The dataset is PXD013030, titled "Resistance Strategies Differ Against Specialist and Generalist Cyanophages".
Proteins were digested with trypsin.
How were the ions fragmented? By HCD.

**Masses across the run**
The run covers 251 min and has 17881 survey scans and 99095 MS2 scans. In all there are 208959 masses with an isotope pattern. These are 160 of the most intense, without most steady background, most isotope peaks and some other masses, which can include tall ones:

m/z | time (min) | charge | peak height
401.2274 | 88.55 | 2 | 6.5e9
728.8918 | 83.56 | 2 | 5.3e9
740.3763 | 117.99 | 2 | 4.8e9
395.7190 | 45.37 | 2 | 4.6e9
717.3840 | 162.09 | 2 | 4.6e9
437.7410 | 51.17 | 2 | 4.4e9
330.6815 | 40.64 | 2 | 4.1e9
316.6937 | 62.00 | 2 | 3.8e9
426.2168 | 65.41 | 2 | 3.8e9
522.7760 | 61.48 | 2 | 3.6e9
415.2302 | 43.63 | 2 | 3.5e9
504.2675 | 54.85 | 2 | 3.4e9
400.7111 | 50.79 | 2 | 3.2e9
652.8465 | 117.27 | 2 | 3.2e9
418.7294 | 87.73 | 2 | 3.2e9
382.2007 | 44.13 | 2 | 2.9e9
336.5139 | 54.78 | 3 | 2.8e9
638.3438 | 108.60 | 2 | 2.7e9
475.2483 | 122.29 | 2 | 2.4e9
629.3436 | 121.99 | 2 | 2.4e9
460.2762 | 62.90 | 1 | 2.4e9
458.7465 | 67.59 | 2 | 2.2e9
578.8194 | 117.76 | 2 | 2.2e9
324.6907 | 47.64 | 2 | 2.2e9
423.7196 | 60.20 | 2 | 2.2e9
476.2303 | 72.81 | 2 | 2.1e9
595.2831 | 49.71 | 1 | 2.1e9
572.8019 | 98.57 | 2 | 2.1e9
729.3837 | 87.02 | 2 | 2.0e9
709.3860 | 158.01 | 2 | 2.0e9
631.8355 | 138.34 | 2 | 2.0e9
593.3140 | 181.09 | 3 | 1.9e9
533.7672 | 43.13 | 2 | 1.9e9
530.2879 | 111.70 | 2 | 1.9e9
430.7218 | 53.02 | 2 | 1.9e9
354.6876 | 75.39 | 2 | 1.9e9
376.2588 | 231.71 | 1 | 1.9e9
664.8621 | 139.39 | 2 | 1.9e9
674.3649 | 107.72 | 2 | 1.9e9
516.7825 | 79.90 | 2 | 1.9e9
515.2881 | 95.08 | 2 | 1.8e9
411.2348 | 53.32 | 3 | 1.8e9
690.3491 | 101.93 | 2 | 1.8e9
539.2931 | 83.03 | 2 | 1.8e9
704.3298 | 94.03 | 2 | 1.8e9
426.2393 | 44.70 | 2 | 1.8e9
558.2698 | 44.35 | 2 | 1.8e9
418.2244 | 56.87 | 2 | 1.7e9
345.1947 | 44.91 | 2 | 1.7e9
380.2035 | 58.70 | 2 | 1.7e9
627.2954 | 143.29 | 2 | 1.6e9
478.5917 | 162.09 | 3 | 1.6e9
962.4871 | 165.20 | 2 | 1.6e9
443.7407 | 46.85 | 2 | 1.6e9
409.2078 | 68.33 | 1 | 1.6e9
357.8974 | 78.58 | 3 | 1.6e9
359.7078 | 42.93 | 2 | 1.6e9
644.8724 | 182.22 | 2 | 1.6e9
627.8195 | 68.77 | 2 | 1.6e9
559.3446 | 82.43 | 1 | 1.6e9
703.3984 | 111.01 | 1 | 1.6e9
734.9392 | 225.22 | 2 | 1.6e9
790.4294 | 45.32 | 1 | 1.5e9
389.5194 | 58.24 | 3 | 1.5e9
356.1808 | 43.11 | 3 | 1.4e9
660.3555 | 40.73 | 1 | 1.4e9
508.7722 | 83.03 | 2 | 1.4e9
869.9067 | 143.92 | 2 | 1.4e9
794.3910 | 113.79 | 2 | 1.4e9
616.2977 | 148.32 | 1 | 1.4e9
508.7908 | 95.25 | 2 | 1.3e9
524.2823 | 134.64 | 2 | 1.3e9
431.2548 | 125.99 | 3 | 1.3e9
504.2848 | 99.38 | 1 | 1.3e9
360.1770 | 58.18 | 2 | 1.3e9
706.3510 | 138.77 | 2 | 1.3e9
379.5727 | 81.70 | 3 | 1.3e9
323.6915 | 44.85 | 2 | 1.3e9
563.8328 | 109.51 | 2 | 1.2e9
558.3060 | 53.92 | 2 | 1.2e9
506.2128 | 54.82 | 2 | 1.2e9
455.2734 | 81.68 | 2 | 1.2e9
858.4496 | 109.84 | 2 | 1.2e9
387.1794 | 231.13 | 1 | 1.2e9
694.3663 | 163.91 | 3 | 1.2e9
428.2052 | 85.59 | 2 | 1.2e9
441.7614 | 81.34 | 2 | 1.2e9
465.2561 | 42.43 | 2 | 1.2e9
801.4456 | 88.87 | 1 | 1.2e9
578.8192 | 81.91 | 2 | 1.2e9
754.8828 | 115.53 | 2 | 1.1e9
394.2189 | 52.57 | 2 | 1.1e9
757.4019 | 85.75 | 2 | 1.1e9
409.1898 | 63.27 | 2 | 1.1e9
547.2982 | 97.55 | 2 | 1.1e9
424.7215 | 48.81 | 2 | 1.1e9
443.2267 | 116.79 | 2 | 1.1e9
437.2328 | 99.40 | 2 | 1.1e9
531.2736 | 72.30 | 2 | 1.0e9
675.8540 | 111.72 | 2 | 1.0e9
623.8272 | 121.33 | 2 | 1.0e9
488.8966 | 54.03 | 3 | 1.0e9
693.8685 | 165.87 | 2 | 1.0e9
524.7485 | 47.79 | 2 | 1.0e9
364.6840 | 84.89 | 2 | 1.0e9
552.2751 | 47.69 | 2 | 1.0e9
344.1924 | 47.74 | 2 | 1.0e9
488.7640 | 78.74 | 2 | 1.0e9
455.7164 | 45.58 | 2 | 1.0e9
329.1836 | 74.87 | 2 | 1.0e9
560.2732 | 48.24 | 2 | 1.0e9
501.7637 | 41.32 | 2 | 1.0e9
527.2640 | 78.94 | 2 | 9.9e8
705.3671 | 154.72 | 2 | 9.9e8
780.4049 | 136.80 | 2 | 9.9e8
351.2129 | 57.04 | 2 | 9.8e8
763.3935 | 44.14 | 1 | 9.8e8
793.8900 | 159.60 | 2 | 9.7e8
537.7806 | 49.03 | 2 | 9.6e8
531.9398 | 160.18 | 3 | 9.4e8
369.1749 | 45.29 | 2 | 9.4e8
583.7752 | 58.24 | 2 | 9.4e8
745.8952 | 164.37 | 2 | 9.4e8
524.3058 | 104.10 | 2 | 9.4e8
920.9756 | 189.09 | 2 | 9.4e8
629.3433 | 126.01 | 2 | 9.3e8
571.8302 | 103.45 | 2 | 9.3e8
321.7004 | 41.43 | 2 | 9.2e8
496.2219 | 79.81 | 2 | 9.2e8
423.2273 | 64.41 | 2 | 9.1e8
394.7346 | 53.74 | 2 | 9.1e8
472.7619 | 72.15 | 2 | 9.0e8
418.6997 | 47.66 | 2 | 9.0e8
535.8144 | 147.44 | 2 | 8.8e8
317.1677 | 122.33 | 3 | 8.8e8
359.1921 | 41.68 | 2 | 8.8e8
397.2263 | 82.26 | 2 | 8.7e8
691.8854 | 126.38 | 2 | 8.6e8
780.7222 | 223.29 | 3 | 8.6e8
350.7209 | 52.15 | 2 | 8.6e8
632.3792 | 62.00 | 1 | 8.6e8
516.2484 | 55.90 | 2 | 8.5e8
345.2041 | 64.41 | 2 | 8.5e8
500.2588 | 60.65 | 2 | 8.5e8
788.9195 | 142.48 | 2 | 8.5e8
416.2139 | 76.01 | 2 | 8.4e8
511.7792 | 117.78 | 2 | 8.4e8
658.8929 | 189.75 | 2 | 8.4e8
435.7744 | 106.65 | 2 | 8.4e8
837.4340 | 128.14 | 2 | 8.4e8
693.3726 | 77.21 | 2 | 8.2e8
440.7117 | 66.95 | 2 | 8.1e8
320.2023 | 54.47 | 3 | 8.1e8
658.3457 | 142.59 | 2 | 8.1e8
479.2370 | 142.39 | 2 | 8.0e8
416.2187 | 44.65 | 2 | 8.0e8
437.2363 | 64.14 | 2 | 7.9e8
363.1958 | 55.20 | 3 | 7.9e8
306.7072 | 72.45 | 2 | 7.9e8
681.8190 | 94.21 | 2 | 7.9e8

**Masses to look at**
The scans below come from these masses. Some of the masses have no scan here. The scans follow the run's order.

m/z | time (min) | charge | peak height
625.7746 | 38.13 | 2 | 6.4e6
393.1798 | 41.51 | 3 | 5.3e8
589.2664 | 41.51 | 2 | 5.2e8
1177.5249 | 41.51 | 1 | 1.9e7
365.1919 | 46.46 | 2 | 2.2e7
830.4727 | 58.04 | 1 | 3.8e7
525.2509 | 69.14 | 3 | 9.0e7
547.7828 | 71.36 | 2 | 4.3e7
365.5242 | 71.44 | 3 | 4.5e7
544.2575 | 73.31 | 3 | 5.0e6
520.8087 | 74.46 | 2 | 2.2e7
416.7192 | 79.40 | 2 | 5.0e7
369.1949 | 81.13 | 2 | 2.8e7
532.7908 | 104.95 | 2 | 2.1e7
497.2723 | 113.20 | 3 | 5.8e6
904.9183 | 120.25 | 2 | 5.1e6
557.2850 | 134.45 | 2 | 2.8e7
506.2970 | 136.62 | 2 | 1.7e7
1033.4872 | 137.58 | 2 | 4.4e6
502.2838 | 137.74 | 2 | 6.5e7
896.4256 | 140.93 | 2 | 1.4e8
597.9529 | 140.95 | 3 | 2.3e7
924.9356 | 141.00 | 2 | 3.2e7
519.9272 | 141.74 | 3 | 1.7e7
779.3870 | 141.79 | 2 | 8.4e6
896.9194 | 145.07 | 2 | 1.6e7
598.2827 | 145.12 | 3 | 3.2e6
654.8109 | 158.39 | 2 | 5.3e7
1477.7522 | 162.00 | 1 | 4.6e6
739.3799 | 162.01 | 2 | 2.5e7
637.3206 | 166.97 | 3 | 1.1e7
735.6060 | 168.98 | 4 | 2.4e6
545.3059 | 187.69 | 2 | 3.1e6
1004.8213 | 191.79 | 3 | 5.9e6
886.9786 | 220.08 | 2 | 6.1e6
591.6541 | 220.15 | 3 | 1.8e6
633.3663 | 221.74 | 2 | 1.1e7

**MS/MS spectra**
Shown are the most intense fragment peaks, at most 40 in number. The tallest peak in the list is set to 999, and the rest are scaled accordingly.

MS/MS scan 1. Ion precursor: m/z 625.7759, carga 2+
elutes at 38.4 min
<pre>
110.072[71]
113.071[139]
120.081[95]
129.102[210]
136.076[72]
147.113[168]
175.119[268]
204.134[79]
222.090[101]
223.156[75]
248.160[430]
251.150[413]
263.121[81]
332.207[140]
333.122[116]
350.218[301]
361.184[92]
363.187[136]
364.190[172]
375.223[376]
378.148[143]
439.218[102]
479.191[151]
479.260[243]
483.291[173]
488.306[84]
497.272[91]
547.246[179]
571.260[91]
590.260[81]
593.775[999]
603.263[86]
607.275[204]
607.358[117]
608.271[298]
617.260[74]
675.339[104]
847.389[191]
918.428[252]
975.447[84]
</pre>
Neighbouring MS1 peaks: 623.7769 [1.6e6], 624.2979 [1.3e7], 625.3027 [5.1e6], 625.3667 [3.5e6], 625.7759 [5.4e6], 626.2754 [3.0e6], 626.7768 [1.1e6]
Likeliest peptide: (+57.02)-M(+15.99)QAGDKGEADR
Reliability: medium
Not ruled out: -
Fragment matches: 175.119 (y1) | 361.184 (y3) | 547.246 (y5) | 675.339 (y6) | 847.389 (y8) | 918.428 (y9) | 333.122 (b2) | 593.775 (parent-CH4SO++) | 617.260 (parent-NH3++)

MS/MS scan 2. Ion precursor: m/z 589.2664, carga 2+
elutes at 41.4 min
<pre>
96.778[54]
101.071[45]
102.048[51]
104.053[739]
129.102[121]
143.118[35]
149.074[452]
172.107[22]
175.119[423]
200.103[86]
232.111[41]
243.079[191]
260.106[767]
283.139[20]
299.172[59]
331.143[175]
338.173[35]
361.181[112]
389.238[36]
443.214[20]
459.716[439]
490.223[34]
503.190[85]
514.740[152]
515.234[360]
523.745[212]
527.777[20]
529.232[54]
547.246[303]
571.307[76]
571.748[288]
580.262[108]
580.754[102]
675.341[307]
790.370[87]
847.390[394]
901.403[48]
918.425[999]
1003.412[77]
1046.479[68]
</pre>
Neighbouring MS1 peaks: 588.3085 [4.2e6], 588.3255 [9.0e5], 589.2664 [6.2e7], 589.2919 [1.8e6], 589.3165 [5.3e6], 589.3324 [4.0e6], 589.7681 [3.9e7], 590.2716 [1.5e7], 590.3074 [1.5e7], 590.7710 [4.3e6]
Likeliest peptide: MQAGDKGEADR
Reliability: high
Not ruled out: -
Fragment matches: 175.119 (y1) | 361.181 (y3) | 490.223 (y4) | 547.246 (y5) | 675.341 (y6) | 338.173 (y6++) | 790.370 (y7) | 847.390 (y8) | 918.425 (y9) | 459.716 (y9++) | 1046.479 (y10) | 523.745 (y10++) | 260.106 (b2) | 331.143 (b3) | 503.190 (b5) | 1003.412 (b10) | 529.232 (y5-H2O) | 901.403 (y9-NH3) | 514.740 (y10-H2O++) | 515.234 (y10-NH3++) | 243.079 (b2-NH3) | 232.111 (a2) | 580.262 (parent-H2O++) | 580.754 (parent-NH3++) | 172.107 (int. QA-CO) | 200.103 (int. QA) | 101.071 (imm Q) | 104.053 (imm M)

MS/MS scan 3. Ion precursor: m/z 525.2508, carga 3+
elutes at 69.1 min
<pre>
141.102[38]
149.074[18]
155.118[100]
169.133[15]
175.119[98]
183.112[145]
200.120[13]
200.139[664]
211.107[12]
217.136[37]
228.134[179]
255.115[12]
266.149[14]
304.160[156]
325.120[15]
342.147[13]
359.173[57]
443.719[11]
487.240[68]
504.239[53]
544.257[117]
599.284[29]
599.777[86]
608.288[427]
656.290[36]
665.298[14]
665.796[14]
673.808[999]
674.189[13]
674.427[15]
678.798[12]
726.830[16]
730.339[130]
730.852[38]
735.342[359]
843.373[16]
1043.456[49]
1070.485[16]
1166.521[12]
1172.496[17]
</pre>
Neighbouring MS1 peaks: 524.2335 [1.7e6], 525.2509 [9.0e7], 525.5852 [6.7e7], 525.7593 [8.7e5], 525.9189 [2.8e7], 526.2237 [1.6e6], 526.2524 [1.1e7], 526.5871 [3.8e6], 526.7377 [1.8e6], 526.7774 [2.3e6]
Likeliest peptide: NLMQNSRPEAEER
Reliability: high
Not ruled out: -
Fragment matches: 175.119 (y1) | 304.160 (y2) | 504.239 (y4) | 730.339 (y6) | 443.719 (y7++) | 544.257 (y9++) | 608.288 (y10++) | 673.808 (y11++) | 228.134 (b2) | 359.173 (b3) | 599.284 (y10-H2O++) | 599.777 (y10-NH3++) | 665.298 (y11-NH3++) | 211.107 (b2-NH3) | 342.147 (b3-NH3) | 200.139 (a2) | 665.796 (y11-NH3++ isotope)

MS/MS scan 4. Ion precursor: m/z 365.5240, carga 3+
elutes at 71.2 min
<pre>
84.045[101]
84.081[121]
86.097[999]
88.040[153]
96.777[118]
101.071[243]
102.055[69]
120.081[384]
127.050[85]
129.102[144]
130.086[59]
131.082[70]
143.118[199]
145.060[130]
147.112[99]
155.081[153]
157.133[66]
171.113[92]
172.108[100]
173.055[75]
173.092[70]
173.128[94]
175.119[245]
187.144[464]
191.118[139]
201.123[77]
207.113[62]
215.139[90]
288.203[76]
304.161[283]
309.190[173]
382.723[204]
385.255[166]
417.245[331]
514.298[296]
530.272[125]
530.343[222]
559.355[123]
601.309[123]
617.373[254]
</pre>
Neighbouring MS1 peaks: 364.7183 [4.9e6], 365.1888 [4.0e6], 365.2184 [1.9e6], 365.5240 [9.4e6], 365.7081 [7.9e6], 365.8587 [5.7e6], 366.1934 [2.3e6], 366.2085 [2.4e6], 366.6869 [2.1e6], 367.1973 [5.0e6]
Likeliest peptide: DGSAFSGGLRK
Reliability: high
Not ruled out: -
Fragment matches: 147.112 (y1) | 530.343 (y5) | 617.373 (y6) | 309.190 (y6++) | 382.723 (y7++) | 173.055 (b2) | 129.102 (y1-H2O) | 130.086 (y1-NH3) | 88.040 (a1) | 145.060 (a2) | 84.081 (imm K-NH3) | 86.097 (imm L/I) | 120.081 (imm F)

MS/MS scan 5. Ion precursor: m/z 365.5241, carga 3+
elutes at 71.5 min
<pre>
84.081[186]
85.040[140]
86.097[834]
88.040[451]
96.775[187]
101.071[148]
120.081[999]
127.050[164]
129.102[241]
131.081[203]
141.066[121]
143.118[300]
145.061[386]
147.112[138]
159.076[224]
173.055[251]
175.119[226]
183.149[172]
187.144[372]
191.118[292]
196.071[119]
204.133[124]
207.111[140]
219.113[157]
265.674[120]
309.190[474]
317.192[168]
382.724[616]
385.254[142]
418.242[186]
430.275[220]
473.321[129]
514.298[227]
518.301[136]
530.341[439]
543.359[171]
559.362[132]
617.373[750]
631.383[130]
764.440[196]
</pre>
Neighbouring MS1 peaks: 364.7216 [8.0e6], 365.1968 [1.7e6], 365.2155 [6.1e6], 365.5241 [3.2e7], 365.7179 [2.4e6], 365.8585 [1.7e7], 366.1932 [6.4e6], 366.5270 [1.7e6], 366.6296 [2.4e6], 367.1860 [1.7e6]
The same precursor as scan 4 and at about the same time. Shared peaks include scan 4's b2, y1, y5, y6, y6++ and y7++.
Likeliest peptide: DGSAFSGGLRK
Reliability: high
Not ruled out: -
Fragment matches: 147.112 (y1) | 473.321 (y4) | 530.341 (y5) | 265.674 (y5++) | 617.373 (y6) | 309.190 (y6++) | 764.440 (y7) | 382.724 (y7++) | 418.242 (y8++) | 173.055 (b2) | 129.102 (y1-H2O) | 88.040 (a1) | 145.061 (a2) | 131.081 (int. SA-CO) | 141.066 (int. SA-H2O) | 159.076 (int. SA) | 191.118 (int. AF-CO) | 219.113 (int. AF) | 84.081 (imm K-NH3) | 86.097 (imm L/I) | 120.081 (imm F)

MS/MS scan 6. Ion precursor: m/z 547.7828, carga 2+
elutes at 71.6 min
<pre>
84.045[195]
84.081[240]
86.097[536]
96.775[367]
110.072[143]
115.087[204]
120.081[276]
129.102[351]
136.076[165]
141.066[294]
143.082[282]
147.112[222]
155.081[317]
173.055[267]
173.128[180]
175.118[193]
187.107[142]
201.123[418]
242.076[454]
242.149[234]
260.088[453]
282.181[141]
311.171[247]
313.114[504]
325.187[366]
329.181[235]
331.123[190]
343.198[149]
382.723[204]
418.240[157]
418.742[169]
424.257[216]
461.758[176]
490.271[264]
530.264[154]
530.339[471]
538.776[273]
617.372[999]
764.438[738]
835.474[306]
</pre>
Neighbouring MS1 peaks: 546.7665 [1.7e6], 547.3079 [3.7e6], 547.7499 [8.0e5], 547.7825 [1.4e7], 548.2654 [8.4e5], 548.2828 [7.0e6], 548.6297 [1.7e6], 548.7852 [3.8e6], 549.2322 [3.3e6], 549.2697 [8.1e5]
The same neutral mass as scan 5, at another charge and at about the same time. Recurring here: scan 5's b2, y1, y5, y6, y7, y7++ and y8++.
Likeliest peptide: DGSAFSGGLRK
Reliability: high
Not ruled out: -
Fragment matches: 147.112 (y1) | 530.339 (y5) | 617.372 (y6) | 764.438 (y7) | 382.723 (y7++) | 835.474 (y8) | 418.240 (y8++) | 461.758 (y9++) | 490.271 (y10++) | 173.055 (b2) | 260.088 (b3) | 331.123 (b4) | 129.102 (y1-H2O) | 242.076 (b3-H2O) | 313.114 (b4-H2O) | 538.776 (parent-H2O++) | 84.081 (imm K-NH3) | 86.097 (imm L/I) | 120.081 (imm F) | 418.742 (y8++ isotope)

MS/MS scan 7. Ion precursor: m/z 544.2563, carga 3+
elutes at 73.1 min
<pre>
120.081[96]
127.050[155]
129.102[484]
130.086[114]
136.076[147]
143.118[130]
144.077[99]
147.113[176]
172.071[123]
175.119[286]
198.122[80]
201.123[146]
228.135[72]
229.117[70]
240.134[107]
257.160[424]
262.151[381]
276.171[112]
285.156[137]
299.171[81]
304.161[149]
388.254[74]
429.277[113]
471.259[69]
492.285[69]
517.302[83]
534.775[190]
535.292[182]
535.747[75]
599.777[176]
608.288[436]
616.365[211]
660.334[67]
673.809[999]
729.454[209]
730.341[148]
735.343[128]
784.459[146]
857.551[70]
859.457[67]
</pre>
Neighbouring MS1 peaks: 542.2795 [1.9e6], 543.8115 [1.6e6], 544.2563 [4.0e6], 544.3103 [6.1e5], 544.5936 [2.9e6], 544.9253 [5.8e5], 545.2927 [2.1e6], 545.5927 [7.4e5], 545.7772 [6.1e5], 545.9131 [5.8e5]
Against scan 3, this peptide measures about 57.02 Da heavier. Recurring here: scan 3's y1, y2, y6, y10++ and y11++. Moved by the same mass: that scan's b2 to 285.156.
Likeliest peptide: (+57.02)-NLMQNSRPEAEER
Reliability: fairly high
Not ruled out: -
Fragment matches: 175.119 (y1) | 304.161 (y2) | 730.341 (y6) | 608.288 (y10++) | 673.809 (y11++) | 172.071 (b1) | 285.156 (b2) | 535.747 (y9-NH3++) | 144.077 (a1) | 257.160 (a2)

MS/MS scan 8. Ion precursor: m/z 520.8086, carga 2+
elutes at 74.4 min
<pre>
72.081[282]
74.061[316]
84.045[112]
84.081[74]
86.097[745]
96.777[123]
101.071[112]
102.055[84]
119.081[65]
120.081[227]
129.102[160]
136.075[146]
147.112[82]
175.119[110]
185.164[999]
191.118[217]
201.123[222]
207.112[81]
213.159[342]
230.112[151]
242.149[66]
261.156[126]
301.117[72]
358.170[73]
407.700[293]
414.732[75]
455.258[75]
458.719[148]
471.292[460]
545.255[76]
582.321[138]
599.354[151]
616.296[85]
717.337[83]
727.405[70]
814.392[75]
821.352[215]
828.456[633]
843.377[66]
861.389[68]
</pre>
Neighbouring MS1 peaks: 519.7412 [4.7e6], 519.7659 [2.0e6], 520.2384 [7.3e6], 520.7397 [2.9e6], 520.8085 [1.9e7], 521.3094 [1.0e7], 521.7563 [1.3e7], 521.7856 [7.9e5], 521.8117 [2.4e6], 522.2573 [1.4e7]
Likeliest peptide: LVTQQPLGGK
Reliability: high
Not ruled out: -
Fragment matches: 147.112 (y1) | 261.156 (y3) | 471.292 (y5) | 599.354 (y6) | 727.405 (y7) | 828.456 (y8) | 414.732 (y8++) | 213.159 (b2) | 129.102 (y1-H2O) | 582.321 (y6-NH3) | 455.258 (y9-H2O++) | 185.164 (a2) | 201.123 (int. VT) | 230.112 (int. TQ) | 358.170 (int. TQQ) | 72.081 (imm V) | 74.061 (imm T) | 84.045 (imm Q-NH3) | 84.081 (imm K-NH3) | 86.097 (imm L/I) | 101.071 (imm Q)

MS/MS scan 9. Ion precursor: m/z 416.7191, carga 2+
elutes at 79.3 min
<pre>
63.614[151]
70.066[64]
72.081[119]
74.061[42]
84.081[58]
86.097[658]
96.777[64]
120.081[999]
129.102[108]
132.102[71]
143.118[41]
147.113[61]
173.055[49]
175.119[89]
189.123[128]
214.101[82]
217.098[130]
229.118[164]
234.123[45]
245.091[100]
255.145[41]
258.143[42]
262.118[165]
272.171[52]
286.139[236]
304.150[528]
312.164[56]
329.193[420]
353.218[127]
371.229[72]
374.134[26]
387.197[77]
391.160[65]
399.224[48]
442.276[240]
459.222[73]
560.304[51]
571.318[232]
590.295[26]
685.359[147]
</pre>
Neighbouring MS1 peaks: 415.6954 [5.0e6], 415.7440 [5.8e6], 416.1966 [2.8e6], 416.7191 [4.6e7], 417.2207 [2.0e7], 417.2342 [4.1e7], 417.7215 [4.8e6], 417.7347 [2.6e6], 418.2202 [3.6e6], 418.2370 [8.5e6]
Likeliest peptide: FNELGPR
Reliability: high
Not ruled out: -
Fragment matches: 175.119 (y1) | 272.171 (y2) | 329.193 (y3) | 442.276 (y4) | 571.318 (y5) | 685.359 (y6) | 262.118 (b2) | 391.160 (b3) | 255.145 (y2-NH3) | 312.164 (y3-NH3) | 245.091 (b2-NH3) | 374.134 (b3-NH3) | 234.123 (a2) | 70.066 (imm P) | 86.097 (imm L/I) | 120.081 (imm F)

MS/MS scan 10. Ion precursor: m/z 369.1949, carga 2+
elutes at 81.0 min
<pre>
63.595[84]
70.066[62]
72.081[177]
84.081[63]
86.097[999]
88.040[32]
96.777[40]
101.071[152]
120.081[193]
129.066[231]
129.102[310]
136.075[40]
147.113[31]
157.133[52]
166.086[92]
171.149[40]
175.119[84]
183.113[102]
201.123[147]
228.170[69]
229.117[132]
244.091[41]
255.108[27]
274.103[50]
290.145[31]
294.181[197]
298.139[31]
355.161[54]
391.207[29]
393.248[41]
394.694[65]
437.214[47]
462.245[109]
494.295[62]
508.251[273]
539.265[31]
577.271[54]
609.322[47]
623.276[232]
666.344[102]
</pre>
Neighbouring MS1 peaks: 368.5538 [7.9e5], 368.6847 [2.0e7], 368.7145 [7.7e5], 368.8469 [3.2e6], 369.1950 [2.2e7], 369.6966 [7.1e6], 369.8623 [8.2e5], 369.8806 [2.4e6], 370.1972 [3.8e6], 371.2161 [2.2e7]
Likeliest peptide: AGDTVKF
Reliability: high
Not ruled out: -
Fragment matches: 166.086 (y1) | 294.181 (y2) | 393.248 (y3) | 494.295 (y4) | 609.322 (y5) | 666.344 (y6) | 129.066 (b2) | 244.091 (b3) | 101.071 (a2) | 274.103 (int. GDT) | 72.081 (imm V) | 84.081 (imm K-NH3) | 88.040 (imm D) | 120.081 (imm F)

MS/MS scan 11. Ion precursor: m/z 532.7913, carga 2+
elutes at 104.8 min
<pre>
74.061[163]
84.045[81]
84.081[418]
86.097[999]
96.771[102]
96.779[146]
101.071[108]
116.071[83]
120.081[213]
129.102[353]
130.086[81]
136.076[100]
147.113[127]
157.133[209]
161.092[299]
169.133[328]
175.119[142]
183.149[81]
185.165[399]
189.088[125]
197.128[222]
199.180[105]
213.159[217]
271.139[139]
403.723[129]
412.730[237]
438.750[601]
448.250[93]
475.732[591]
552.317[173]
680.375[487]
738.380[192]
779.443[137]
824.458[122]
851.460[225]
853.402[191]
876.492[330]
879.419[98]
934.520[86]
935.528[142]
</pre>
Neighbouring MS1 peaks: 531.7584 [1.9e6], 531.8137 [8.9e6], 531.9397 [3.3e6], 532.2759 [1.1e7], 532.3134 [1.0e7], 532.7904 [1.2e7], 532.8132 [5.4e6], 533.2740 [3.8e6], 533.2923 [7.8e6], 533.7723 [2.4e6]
Likeliest peptide: TSPVQLTYR
Reliability: high
Not ruled out: -
Fragment matches: 175.119 (y1) | 552.317 (y4) | 680.375 (y5) | 779.443 (y6) | 876.492 (y7) | 438.750 (y7++) | 189.088 (b2) | 74.061 (a1) | 161.092 (a2) | 84.045 (imm Q-NH3) | 86.097 (imm L/I) | 101.071 (imm Q) | 136.076 (imm Y)

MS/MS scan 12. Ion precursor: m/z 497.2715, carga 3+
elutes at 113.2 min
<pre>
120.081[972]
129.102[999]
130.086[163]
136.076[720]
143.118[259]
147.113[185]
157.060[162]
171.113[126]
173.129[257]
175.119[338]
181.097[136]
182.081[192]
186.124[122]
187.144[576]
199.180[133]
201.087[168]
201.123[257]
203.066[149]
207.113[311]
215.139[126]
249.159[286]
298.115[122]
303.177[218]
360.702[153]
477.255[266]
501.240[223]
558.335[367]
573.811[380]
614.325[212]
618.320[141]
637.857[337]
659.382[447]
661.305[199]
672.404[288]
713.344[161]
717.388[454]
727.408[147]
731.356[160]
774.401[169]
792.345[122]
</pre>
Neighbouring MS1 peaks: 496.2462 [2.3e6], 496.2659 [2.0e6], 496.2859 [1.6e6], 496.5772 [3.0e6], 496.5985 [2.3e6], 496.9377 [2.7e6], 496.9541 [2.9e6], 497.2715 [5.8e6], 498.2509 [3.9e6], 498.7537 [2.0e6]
Likeliest peptide: KGEDTISVTGNVLR at M+1
Reliability: fairly high
Not ruled out: -
Fragment matches: 175.119 (y1) | 558.335 (y5) | 659.382 (y6) | 186.124 (b2) | 731.356 (b7) | 713.344 (b7-H2O)

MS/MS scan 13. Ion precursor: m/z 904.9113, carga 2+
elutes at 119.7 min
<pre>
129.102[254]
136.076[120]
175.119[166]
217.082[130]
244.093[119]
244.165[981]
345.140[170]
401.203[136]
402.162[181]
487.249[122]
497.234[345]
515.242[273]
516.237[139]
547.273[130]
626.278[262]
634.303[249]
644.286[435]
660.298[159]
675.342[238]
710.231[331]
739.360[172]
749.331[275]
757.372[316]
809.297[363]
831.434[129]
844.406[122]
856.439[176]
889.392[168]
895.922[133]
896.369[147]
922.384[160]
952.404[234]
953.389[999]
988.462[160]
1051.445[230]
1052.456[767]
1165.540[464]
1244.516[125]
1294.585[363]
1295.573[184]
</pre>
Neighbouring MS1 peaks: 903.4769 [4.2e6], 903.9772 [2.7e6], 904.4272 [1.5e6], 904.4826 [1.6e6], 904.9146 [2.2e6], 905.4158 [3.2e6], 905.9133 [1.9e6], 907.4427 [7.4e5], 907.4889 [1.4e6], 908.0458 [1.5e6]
Likeliest peptide: GADTGLEIVGM(+15.99)N(+0.98)STSDPK
Reliability: high
Not ruled out: -
Fragment matches: 244.165 (y2) | 547.273 (y5) | 634.303 (y6) | 749.331 (y7) | 896.369 (y8) | 953.389 (y9) | 1052.456 (y10) | 1165.540 (y11) | 1294.585 (y12) | 244.093 (b3) | 345.140 (b4) | 402.162 (b5) | 515.242 (b6) | 644.286 (b7) | 757.372 (b8) | 856.439 (b9) | 129.102 (y1-H2O) | 889.392 (y9-CH4SO) | 988.462 (y10-CH4SO) | 497.234 (b6-H2O) | 626.278 (b7-H2O) | 739.360 (b8-H2O) | 487.249 (a6) | 217.082 (int. DT) | 401.203 (int. TGLE)

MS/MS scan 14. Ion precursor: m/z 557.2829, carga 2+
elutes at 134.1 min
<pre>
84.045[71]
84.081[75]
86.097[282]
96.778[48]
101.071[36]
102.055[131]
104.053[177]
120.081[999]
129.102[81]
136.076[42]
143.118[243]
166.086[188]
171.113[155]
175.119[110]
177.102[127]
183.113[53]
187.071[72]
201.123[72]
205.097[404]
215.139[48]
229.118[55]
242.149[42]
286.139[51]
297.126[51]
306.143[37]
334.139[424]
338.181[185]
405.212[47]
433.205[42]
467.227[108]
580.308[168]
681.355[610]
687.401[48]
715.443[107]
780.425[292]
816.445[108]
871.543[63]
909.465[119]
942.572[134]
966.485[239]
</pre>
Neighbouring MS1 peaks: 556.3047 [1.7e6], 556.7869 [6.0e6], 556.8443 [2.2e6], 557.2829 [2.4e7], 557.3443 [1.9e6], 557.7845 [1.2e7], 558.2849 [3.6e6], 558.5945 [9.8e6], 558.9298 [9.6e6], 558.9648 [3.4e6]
Likeliest peptide: FGEVTLEYR
Reliability: high
Not ruled out: -
Fragment matches: 175.119 (y1) | 338.181 (y2) | 467.227 (y3) | 580.308 (y4) | 681.355 (y5) | 780.425 (y6) | 909.465 (y7) | 966.485 (y8) | 205.097 (b2) | 334.139 (b3) | 433.205 (b4) | 177.102 (a2) | 306.143 (a3) | 405.212 (a4) | 183.113 (int. VT-H2O) | 187.071 (int. GE) | 201.123 (int. VT) | 215.139 (int. TL) | 229.118 (int. EV) | 286.139 (int. GEV) | 84.045 (imm E-H2O) | 86.097 (imm L/I) | 102.055 (imm E) | 120.081 (imm F) | 136.076 (imm Y)

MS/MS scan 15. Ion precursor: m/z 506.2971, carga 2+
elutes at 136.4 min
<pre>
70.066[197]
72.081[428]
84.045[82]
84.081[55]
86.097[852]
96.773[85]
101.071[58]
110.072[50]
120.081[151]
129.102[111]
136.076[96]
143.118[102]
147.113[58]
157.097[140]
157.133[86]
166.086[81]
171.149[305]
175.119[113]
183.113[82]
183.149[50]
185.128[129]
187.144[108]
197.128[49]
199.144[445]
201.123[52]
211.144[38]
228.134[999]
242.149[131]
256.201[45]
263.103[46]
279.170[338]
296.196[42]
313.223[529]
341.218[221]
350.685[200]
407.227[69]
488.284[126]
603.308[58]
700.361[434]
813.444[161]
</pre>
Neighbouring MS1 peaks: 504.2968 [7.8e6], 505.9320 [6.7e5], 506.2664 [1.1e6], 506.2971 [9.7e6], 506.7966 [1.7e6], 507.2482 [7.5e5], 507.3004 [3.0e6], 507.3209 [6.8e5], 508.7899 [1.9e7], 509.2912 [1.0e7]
Likeliest peptide: VVLPDLAER
Reliability: high
Not ruled out: -
Fragment matches: 175.119 (y1) | 488.284 (y4) | 603.308 (y5) | 700.361 (y6) | 350.685 (y6++) | 813.444 (y7) | 407.227 (y7++) | 199.144 (b2) | 171.149 (a2) | 157.133 (int. LA-CO) | 183.149 (int. LP-CO) | 185.128 (int. LA) | 211.144 (int. LP) | 70.066 (imm P) | 72.081 (imm V) | 84.045 (imm E-H2O) | 86.097 (imm L/I)

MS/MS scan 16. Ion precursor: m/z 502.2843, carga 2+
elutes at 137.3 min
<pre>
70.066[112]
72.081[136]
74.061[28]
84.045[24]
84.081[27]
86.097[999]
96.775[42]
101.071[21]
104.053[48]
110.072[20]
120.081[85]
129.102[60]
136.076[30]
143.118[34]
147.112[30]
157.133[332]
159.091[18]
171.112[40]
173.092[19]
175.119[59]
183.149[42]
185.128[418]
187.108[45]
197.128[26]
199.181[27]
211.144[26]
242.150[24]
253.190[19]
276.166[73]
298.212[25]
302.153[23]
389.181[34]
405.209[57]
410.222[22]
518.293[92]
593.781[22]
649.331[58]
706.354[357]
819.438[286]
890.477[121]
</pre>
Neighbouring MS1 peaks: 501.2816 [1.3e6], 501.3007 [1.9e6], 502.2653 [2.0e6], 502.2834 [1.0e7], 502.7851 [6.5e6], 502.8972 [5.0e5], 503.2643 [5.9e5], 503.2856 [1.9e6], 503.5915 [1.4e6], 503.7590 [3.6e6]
Likeliest peptide: IALGMIETR
Reliability: high
Not ruled out: -
Fragment matches: 175.119 (y1) | 276.166 (y2) | 405.209 (y3) | 518.293 (y4) | 649.331 (y5) | 706.354 (y6) | 819.438 (y7) | 410.222 (y7++) | 890.477 (y8) | 185.128 (b2) | 298.212 (b3) | 157.133 (a2) | 143.118 (int. LG-CO) | 171.112 (int. LG) | 242.150 (int. ALG) | 302.153 (int. LGM) | 74.061 (imm T) | 84.045 (imm E-H2O) | 86.097 (imm L/I) | 104.053 (imm M)

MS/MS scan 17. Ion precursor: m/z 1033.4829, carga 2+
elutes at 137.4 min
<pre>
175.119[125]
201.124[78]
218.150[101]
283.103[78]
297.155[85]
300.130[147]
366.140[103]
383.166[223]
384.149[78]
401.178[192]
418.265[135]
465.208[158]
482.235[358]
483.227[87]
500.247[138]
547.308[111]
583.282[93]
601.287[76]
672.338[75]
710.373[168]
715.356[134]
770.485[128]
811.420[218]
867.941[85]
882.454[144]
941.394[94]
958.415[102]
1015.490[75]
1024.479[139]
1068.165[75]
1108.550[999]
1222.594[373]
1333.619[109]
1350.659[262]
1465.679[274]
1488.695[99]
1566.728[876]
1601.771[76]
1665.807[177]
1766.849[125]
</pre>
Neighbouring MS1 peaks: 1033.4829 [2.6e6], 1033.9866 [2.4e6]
Likeliest peptide: GNQTVTDQNPEATYESLAK
Reliability: high
Not ruled out: -
Fragment matches: 218.150 (y2) | 418.265 (y4) | 547.308 (y5) | 710.373 (y6) | 811.420 (y7) | 882.454 (y8) | 1108.550 (y10) | 1222.594 (y11) | 1350.659 (y12) | 1465.679 (y13) | 1566.728 (y14) | 1665.807 (y15) | 1766.849 (y16) | 300.130 (b3) | 401.178 (b4) | 500.247 (b5) | 601.287 (b6) | 958.415 (b9) | 201.124 (y2-NH3) | 1333.619 (y12-NH3) | 283.103 (b3-NH3) | 383.166 (b4-H2O) | 384.149 (b4-NH3) | 482.235 (b5-H2O) | 583.282 (b6-H2O) | 941.394 (b9-NH3) | 1024.479 (parent-H2O++)

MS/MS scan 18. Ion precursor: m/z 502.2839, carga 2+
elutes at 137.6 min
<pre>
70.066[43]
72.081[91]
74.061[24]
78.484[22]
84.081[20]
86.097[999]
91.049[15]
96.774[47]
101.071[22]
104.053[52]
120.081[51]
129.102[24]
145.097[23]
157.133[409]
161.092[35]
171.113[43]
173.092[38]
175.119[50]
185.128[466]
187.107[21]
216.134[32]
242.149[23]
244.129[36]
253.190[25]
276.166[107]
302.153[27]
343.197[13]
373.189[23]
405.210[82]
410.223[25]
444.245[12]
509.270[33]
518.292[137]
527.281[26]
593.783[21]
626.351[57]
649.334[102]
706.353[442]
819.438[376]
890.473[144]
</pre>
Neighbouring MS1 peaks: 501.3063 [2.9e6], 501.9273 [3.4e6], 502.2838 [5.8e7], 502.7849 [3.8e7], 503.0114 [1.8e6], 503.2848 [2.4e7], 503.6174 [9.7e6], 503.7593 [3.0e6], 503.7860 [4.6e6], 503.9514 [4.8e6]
Same precursor as scan 16 and at about the same time. Recurring here: that scan's y2, y3, y4, y5, y6, y7, y7++ and y8.
Likeliest peptide: IALGMIETR
Reliability: high
Not ruled out: -
Fragment matches: 175.119 (y1) | 276.166 (y2) | 405.210 (y3) | 518.292 (y4) | 649.334 (y5) | 706.353 (y6) | 819.438 (y7) | 410.223 (y7++) | 890.473 (y8) | 185.128 (b2) | 157.133 (a2) | 171.113 (int. LG) | 242.149 (int. ALG) | 302.153 (int. LGM) | 373.189 (int. ALGM) | 74.061 (imm T) | 86.097 (imm L/I) | 104.053 (imm M)

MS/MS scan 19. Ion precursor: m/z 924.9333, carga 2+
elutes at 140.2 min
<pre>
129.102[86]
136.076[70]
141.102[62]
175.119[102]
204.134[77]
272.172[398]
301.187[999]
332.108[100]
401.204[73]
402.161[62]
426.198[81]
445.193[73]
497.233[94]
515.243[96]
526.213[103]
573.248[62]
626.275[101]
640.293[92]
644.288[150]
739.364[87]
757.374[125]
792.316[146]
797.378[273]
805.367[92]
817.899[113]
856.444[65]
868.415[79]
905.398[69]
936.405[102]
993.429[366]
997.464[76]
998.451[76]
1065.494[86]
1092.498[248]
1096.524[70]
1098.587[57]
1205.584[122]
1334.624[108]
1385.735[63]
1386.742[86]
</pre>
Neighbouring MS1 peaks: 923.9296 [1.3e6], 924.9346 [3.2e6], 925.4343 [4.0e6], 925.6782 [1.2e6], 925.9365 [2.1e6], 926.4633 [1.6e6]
Likeliest peptide: no peptide assigned

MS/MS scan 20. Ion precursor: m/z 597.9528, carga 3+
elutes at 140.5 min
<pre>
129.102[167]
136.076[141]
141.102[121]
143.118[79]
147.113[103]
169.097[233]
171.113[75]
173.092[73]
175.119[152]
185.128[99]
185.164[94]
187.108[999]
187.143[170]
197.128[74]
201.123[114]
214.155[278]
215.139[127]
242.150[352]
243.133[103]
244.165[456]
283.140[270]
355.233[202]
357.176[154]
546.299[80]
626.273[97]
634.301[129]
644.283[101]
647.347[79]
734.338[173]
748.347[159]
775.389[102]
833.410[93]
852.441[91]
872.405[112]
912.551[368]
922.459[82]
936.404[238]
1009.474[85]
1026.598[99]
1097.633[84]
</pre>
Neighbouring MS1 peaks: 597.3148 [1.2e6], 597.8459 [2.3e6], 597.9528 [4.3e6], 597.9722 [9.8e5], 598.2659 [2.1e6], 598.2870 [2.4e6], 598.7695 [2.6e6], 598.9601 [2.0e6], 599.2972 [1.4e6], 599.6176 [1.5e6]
Relative to scan 13, the neutral mass is about 16.97 Da lighter. Shared peaks include scan 13's b7, y2 and y6. Shifted by that mass: that scan's y9 to 936.404.
Likeliest peptide: GADTGLEIVGMNSTSDPK
Reliability: fairly high
Not ruled out: -
Fragment matches: 147.113 (y1) | 244.165 (y2) | 634.301 (y6) | 748.347 (y7) | 936.404 (y9) | 644.283 (b7) | 129.102 (y1-H2O) | 626.273 (b7-H2O)

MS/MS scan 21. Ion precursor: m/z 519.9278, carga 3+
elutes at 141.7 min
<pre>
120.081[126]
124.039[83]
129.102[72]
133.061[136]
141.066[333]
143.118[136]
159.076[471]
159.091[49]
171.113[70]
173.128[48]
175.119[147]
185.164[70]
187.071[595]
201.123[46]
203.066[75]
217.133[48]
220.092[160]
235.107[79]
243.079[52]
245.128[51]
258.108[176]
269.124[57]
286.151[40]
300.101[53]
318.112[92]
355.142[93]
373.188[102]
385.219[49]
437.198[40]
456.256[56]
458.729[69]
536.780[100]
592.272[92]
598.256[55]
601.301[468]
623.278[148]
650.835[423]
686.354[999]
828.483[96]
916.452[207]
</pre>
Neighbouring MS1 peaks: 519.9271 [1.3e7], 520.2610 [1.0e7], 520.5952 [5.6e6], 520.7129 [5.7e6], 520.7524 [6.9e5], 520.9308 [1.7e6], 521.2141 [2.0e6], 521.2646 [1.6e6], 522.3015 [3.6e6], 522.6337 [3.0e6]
Likeliest peptide: GEAVERPPVWMMR
Reliability: high
Not ruled out: -
Fragment matches: 175.119 (y1) | 437.198 (y3) | 623.278 (y4) | 916.452 (y7) | 458.729 (y7++) | 536.780 (y8++) | 601.301 (y9++) | 650.835 (y10++) | 686.354 (y11++) | 187.071 (b2) | 258.108 (b3) | 159.076 (a2) | 143.118 (int. AV-CO) | 171.113 (int. AV) | 286.151 (int. ER) | 385.219 (int. VER) | 456.256 (int. AVER) | 159.091 (imm W)

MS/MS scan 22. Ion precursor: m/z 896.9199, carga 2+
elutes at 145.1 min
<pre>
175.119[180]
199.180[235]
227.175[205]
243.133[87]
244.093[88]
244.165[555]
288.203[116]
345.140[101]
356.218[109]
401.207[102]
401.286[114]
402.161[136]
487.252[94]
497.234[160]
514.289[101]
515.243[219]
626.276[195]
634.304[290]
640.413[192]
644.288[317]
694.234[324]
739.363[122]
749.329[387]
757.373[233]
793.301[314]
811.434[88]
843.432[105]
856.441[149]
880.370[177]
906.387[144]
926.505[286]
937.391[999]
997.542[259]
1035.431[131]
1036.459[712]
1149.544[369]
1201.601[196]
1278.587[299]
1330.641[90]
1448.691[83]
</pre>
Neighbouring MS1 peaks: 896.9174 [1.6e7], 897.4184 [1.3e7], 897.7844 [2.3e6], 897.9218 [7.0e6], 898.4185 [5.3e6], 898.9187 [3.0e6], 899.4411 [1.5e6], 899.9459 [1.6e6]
Relative to scan 20, the neutral mass is about 0.99 Da heavier. The peaks in common include scan 20's b7, y2 and y6. Moved by the same mass: scan 20's y7 to 749.329, y9 to 937.391.
Likeliest peptide: GADTGLEIVGMN(+0.98)STSDPK
Reliability: high
Not ruled out: -
Fragment matches: 244.165 (y2) | 634.304 (y6) | 749.329 (y7) | 880.370 (y8) | 937.391 (y9) | 1036.459 (y10) | 1149.544 (y11) | 1278.587 (y12) | 1448.691 (y14) | 244.093 (b3) | 345.140 (b4) | 402.161 (b5) | 515.243 (b6) | 644.288 (b7) | 757.373 (b8) | 856.441 (b9) | 497.234 (b6-H2O) | 626.276 (b7-H2O) | 739.363 (b8-H2O) | 487.252 (a6) | 243.133 (int. LE) | 356.218 (int. LEI)

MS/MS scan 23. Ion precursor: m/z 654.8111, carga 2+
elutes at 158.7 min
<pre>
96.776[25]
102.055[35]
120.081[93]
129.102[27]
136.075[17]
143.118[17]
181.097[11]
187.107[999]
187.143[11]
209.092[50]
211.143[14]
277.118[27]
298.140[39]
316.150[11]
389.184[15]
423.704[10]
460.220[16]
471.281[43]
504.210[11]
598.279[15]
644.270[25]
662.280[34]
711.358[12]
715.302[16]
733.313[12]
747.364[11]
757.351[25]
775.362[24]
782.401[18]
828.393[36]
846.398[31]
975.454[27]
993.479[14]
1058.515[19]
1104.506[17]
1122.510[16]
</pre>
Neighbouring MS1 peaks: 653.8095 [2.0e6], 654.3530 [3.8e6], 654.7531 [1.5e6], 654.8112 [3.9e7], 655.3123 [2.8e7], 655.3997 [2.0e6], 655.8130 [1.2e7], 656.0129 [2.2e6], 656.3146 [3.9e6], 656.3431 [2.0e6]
Likeliest peptide: no confident match

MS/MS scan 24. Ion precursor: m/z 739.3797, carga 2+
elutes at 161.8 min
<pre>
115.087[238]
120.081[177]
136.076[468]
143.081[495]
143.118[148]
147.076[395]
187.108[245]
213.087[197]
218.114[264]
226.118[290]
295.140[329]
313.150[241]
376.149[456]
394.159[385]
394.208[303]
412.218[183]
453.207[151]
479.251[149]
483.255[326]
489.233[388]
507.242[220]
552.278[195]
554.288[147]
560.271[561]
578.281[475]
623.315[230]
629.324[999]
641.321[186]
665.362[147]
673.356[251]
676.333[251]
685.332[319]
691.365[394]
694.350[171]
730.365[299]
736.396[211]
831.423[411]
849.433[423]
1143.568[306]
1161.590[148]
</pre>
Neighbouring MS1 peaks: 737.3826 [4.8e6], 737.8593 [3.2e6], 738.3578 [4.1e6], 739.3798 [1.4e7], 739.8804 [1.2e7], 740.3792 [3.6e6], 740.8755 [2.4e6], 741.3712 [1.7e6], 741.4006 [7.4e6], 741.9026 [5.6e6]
Likeliest peptide: ETYLALGTPGASVAAG
Reliability: high
Not ruled out: -
Fragment matches: 147.076 (y2) | 218.114 (y3) | 629.324 (y8) | 730.365 (y9) | 394.159 (b3) | 507.242 (b4) | 578.281 (b5) | 691.365 (b6) | 849.433 (b8) | 213.087 (b2-H2O) | 376.149 (b3-H2O) | 489.233 (b4-H2O) | 560.271 (b5-H2O) | 673.356 (b6-H2O) | 831.423 (b8-H2O) | 1143.568 (b12-H2O) | 479.251 (a4) | 115.087 (int. AA-CO) | 143.081 (int. AA) | 187.108 (int. SV) | 226.118 (int. PGA) | 313.150 (int. GTPG) | 412.218 (int. PGASV) | 483.255 (int. PGASVA) | 136.076 (imm Y)

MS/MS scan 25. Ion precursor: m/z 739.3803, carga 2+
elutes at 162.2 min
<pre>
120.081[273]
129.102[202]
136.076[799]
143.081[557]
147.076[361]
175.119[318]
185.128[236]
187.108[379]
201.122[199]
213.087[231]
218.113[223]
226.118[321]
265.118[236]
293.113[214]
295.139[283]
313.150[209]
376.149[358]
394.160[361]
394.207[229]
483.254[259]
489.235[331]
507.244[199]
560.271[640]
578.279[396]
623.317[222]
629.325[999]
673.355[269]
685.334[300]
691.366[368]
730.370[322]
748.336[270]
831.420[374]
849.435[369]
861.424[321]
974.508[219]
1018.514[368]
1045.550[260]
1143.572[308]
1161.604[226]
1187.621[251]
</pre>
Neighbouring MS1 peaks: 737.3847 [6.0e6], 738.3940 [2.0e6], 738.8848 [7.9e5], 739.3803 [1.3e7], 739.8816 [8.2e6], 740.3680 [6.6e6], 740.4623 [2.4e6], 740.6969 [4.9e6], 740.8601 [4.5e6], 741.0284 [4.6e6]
The same precursor as scan 24 and at about the same time. The peaks in common include that scan's b4, b5, b6, b8, y2, y3, y8 and y9.
Likeliest peptide: ETYLALGTPGASVAAG
Reliability: high
Not ruled out: -
Fragment matches: 147.076 (y2) | 218.113 (y3) | 629.325 (y8) | 730.370 (y9) | 394.160 (b3) | 507.244 (b4) | 578.279 (b5) | 691.366 (b6) | 849.435 (b8) | 213.087 (b2-H2O) | 376.149 (b3-H2O) | 489.235 (b4-H2O) | 560.271 (b5-H2O) | 673.355 (b6-H2O) | 831.420 (b8-H2O) | 1143.572 (b12-H2O) | 143.081 (int. AA) | 185.128 (int. LA) | 187.108 (int. SV) | 226.118 (int. PGA) | 265.118 (int. TY) | 313.150 (int. GTPG) | 483.254 (int. PGASVA) | 136.076 (imm Y)

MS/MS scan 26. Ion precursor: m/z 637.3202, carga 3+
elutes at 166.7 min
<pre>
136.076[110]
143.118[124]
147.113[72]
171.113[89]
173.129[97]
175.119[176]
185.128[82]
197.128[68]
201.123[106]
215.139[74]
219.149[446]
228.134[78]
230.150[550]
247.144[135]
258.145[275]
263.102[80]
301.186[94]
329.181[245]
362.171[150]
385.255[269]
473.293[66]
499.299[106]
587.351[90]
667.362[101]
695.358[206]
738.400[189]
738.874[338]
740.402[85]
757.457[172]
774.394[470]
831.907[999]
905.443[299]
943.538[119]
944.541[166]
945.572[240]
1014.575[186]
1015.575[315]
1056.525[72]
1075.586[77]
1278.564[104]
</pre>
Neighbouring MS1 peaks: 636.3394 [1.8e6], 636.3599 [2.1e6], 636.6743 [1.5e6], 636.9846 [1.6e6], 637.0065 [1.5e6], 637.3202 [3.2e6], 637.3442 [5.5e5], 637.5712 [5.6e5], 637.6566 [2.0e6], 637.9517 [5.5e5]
Likeliest peptide: VFDASGETELGRFDLPR at M+1
Reliability: fairly high
Not ruled out: -
Fragment matches: 175.119 (y1) | 385.255 (y3) | 695.358 (y12++) | 738.874 (y13++) | 774.394 (y14++) | 831.907 (y15++) | 905.443 (y16++) | 247.144 (b2) | 362.171 (b3) | 219.149 (a2) | 143.118 (int. LG-CO) | 171.113 (int. LG) | 263.102 (int. FD)

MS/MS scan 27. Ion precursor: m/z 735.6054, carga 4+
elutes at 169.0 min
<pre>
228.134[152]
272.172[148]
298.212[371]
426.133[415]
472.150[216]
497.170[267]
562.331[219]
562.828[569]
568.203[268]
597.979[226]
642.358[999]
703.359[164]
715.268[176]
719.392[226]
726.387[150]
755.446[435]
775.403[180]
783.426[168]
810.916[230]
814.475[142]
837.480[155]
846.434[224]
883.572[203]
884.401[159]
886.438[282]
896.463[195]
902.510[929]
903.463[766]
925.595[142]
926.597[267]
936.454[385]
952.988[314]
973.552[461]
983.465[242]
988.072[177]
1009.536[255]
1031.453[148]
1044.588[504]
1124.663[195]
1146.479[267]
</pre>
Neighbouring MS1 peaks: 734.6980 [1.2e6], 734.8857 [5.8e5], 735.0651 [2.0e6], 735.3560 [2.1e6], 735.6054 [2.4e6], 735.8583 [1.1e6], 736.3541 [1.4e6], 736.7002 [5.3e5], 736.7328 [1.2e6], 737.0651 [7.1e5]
Likeliest peptide: DGPNPHDALNDPEQSAAVLQAHVDEGLK at M+2
Reliability: low
Not ruled out: -
Fragment matches: 719.392 (y14++) | 896.463 (y17++) | 597.979 (y17+++) | 1031.453 (b10) | 1146.479 (b11)

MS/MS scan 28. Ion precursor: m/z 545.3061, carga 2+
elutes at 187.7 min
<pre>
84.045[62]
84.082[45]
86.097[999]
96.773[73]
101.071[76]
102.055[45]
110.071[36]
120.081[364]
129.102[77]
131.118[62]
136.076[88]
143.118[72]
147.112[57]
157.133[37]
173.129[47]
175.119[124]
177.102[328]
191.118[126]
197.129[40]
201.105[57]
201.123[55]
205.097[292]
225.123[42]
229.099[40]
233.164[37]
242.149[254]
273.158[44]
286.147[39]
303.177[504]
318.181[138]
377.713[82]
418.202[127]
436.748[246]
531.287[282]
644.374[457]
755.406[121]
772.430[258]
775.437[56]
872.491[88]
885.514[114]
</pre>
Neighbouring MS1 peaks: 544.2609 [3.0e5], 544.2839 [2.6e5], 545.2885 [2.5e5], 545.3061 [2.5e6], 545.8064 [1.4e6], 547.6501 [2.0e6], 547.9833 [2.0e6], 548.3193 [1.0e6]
Likeliest peptide: GFLQLLDQR
Reliability: high
Not ruled out: -
Fragment matches: 175.119 (y1) | 303.177 (y2) | 418.202 (y3) | 531.287 (y4) | 644.374 (y5) | 772.430 (y6) | 885.514 (y7) | 205.097 (b2) | 318.181 (b3) | 755.406 (y6-NH3) | 377.713 (y6-H2O++) | 177.102 (a2) | 242.149 (int. LQ) | 84.045 (imm Q-NH3) | 86.097 (imm L/I) | 101.071 (imm Q) | 120.081 (imm F)

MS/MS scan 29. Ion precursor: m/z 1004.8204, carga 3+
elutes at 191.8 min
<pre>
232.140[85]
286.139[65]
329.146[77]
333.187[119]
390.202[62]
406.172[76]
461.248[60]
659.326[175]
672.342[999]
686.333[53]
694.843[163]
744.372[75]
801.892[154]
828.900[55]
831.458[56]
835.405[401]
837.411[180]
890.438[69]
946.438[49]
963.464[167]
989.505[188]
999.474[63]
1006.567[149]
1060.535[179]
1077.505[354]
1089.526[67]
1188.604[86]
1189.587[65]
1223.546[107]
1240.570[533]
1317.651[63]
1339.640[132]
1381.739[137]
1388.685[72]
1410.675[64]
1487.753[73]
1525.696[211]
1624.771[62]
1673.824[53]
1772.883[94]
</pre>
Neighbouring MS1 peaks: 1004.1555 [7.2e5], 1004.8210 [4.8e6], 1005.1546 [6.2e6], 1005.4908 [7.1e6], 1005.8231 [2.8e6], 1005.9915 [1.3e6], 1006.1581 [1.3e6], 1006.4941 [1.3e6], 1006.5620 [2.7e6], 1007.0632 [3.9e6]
Likeliest peptide: KLAGNYDQVAQEAVDAVYNQYPNGATGR
Reliability: high
Not ruled out: -
Fragment matches: 232.140 (y2) | 333.187 (y3) | 461.248 (y5) | 672.342 (y7) | 835.405 (y8) | 963.464 (y9) | 1077.505 (y10) | 1240.570 (y11) | 1339.640 (y12) | 1410.675 (y13) | 1525.696 (y14) | 1624.771 (y15) | 890.438 (b8) | 989.505 (b9) | 1060.535 (b10) | 1188.604 (b11) | 1317.651 (b12) | 659.326 (b12++) | 1388.685 (b13) | 694.843 (b13++) | 1487.753 (b14) | 744.372 (b14++) | 801.892 (b15++) | 1673.824 (b16) | 837.411 (b16++) | 1772.883 (b17) | 1089.526 (b20++) | 946.438 (y9-NH3) | 1223.546 (y11-NH3) | 686.333 (b13-NH3++) | 828.900 (b16-NH3++) | 286.139 (int. AVD) | 329.146 (int. AQE) | 406.172 (int. YNQ)

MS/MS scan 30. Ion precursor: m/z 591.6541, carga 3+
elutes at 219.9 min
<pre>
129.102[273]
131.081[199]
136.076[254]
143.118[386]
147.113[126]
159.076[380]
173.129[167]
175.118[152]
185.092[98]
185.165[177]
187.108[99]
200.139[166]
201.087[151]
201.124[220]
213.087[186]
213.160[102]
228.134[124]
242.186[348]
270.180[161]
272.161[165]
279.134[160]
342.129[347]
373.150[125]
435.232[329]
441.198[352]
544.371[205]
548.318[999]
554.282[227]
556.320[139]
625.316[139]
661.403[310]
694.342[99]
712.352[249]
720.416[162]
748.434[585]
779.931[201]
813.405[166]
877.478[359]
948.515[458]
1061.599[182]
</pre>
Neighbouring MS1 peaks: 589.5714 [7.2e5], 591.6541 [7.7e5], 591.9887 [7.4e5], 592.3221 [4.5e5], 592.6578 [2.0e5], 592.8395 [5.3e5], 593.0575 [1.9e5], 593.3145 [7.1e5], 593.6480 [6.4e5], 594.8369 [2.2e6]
Likeliest peptide: SALPDEVLAESLIRYP
Reliability: high
Not ruled out: -
Fragment matches: 279.134 (y2) | 435.232 (y3) | 548.318 (y4) | 661.403 (y5) | 748.434 (y6) | 877.478 (y7) | 948.515 (y8) | 1061.599 (y9) | 159.076 (b2) | 272.161 (b3) | 712.352 (b7) | 694.342 (b7-H2O) | 131.081 (a2) | 173.129 (int. SL-CO) | 185.092 (int. PD-CO) | 185.165 (int. VL-CO) | 201.087 (int. AE) | 201.124 (int. SL) | 213.087 (int. PD) | 213.160 (int. VL) | 342.129 (int. PDE) | 441.198 (int. PDEV) | 554.282 (int. PDEVL) | 625.316 (int. PDEVLA) | 136.076 (imm Y)

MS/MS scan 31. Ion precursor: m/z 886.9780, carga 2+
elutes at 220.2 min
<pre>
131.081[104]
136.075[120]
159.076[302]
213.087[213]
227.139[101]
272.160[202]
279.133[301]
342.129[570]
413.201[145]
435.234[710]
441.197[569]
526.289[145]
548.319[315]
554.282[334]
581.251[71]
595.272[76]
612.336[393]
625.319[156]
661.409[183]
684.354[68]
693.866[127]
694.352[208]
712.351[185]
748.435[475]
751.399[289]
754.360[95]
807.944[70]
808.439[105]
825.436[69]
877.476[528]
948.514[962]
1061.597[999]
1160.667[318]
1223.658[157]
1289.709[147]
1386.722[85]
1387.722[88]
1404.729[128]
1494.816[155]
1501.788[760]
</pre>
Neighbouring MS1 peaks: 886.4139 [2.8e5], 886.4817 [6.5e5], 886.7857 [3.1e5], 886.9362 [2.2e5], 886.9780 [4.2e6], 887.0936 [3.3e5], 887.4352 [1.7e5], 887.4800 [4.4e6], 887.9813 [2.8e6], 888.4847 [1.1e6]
Same neutral mass as scan 30, in a different charge state and at about the same time. The peaks in common include that scan's y2, y3, y4, y5, y6, y7, y8 and y9.
Likeliest peptide: SALPDEVLAESLIRYP
Reliability: high
Not ruled out: -
Fragment matches: 279.133 (y2) | 435.234 (y3) | 548.319 (y4) | 661.409 (y5) | 748.435 (y6) | 877.476 (y7) | 948.514 (y8) | 1061.597 (y9) | 1160.667 (y10) | 1289.709 (y11) | 1404.729 (y12) | 1501.788 (y13) | 751.399 (y13++) | 807.944 (y14++) | 159.076 (b2) | 272.160 (b3) | 712.351 (b7) | 825.436 (b8) | 1494.816 (b14) | 1386.722 (y12-H2O) | 693.866 (y12-H2O++) | 595.272 (b6-H2O) | 131.081 (a2) | 684.354 (a7) | 213.087 (int. PD) | 342.129 (int. PDE) | 441.197 (int. PDEV) | 554.282 (int. PDEVL) | 625.319 (int. PDEVLA) | 136.075 (imm Y) | 808.439 (y14++ isotope) | 1387.722 (y12-H2O isotope)

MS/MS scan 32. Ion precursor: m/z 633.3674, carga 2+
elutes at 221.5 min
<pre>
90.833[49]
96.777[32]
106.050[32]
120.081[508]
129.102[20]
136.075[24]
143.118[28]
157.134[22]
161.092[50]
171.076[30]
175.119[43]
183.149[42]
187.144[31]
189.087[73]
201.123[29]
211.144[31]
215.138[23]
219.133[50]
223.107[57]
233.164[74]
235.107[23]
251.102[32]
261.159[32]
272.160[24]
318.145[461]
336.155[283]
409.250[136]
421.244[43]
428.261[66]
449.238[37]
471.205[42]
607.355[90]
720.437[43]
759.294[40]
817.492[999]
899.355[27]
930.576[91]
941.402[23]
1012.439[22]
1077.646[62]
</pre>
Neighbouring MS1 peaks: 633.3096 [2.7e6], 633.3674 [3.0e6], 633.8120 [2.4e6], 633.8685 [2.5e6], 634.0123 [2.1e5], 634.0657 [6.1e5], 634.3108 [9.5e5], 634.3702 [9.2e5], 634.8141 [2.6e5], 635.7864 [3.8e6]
Likeliest peptide: TSFLPITLFAR
Reliability: high
Not ruled out: -
Fragment matches: 175.119 (y1) | 607.355 (y5) | 720.437 (y6) | 817.492 (y7) | 409.250 (y7++) | 930.576 (y8) | 1077.646 (y9) | 189.087 (b2) | 336.155 (b3) | 449.238 (b4) | 171.076 (b2-H2O) | 318.145 (b3-H2O) | 161.092 (a2) | 421.244 (a4) | 183.149 (int. LP-CO) | 187.144 (int. IT-CO) | 211.144 (int. LP) | 215.138 (int. IT) | 233.164 (int. FL-CO) | 235.107 (int. SF) | 261.159 (int. FL) | 120.081 (imm F)

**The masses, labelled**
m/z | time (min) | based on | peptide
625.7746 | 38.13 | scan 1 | (+57.02)-M(+15.99)QAGDKGEADR (uncertain)
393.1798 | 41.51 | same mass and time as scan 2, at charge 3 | MQAGDKGEADR
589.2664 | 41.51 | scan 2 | MQAGDKGEADR
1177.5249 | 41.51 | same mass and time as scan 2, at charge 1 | MQAGDKGEADR
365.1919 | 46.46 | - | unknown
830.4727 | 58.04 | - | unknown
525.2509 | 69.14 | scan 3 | NLMQNSRPEAEER
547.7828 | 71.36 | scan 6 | DGSAFSGGLRK
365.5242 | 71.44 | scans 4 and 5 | DGSAFSGGLRK
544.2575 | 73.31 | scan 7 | (+57.02)-NLMQNSRPEAEER
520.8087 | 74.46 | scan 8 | LVTQQPLGGK
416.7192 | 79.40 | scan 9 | FNELGPR
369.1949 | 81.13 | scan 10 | AGDTVKF
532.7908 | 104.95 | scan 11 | TSPVQLTYR
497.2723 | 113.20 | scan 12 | KGEDTISVTGNVLR at M+1
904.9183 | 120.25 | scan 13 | GADTGLEIVGM(+15.99)N(+0.98)STSDPK
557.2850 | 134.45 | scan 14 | FGEVTLEYR
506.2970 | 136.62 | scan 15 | VVLPDLAER
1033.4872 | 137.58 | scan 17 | GNQTVTDQNPEATYESLAK
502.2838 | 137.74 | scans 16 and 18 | IALGMIETR
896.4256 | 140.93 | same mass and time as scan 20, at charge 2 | GADTGLEIVGMNSTSDPK
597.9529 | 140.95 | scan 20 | GADTGLEIVGMNSTSDPK
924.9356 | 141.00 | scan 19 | unknown
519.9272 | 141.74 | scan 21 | GEAVERPPVWMMR
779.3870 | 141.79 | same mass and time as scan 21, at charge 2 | GEAVERPPVWMMR
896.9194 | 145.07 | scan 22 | GADTGLEIVGMN(+0.98)STSDPK
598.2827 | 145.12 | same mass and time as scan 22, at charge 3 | GADTGLEIVGMN(+0.98)STSDPK
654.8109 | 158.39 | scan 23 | unknown
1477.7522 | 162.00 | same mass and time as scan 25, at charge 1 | ETYLALGTPGASVAAG
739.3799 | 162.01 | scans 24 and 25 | ETYLALGTPGASVAAG
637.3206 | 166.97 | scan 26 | VFDASGETELGRFDLPR at M+1
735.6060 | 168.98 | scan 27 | DGPNPHDALNDPEQSAAVLQAHVDEGLK at M+2 (uncertain)
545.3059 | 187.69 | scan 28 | GFLQLLDQR
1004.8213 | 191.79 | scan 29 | KLAGNYDQVAQEAVDAVYNQYPNGATGR
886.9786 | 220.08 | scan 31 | SALPDEVLAESLIRYP
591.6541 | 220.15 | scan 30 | SALPDEVLAESLIRYP
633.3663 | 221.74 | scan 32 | TSFLPITLFAR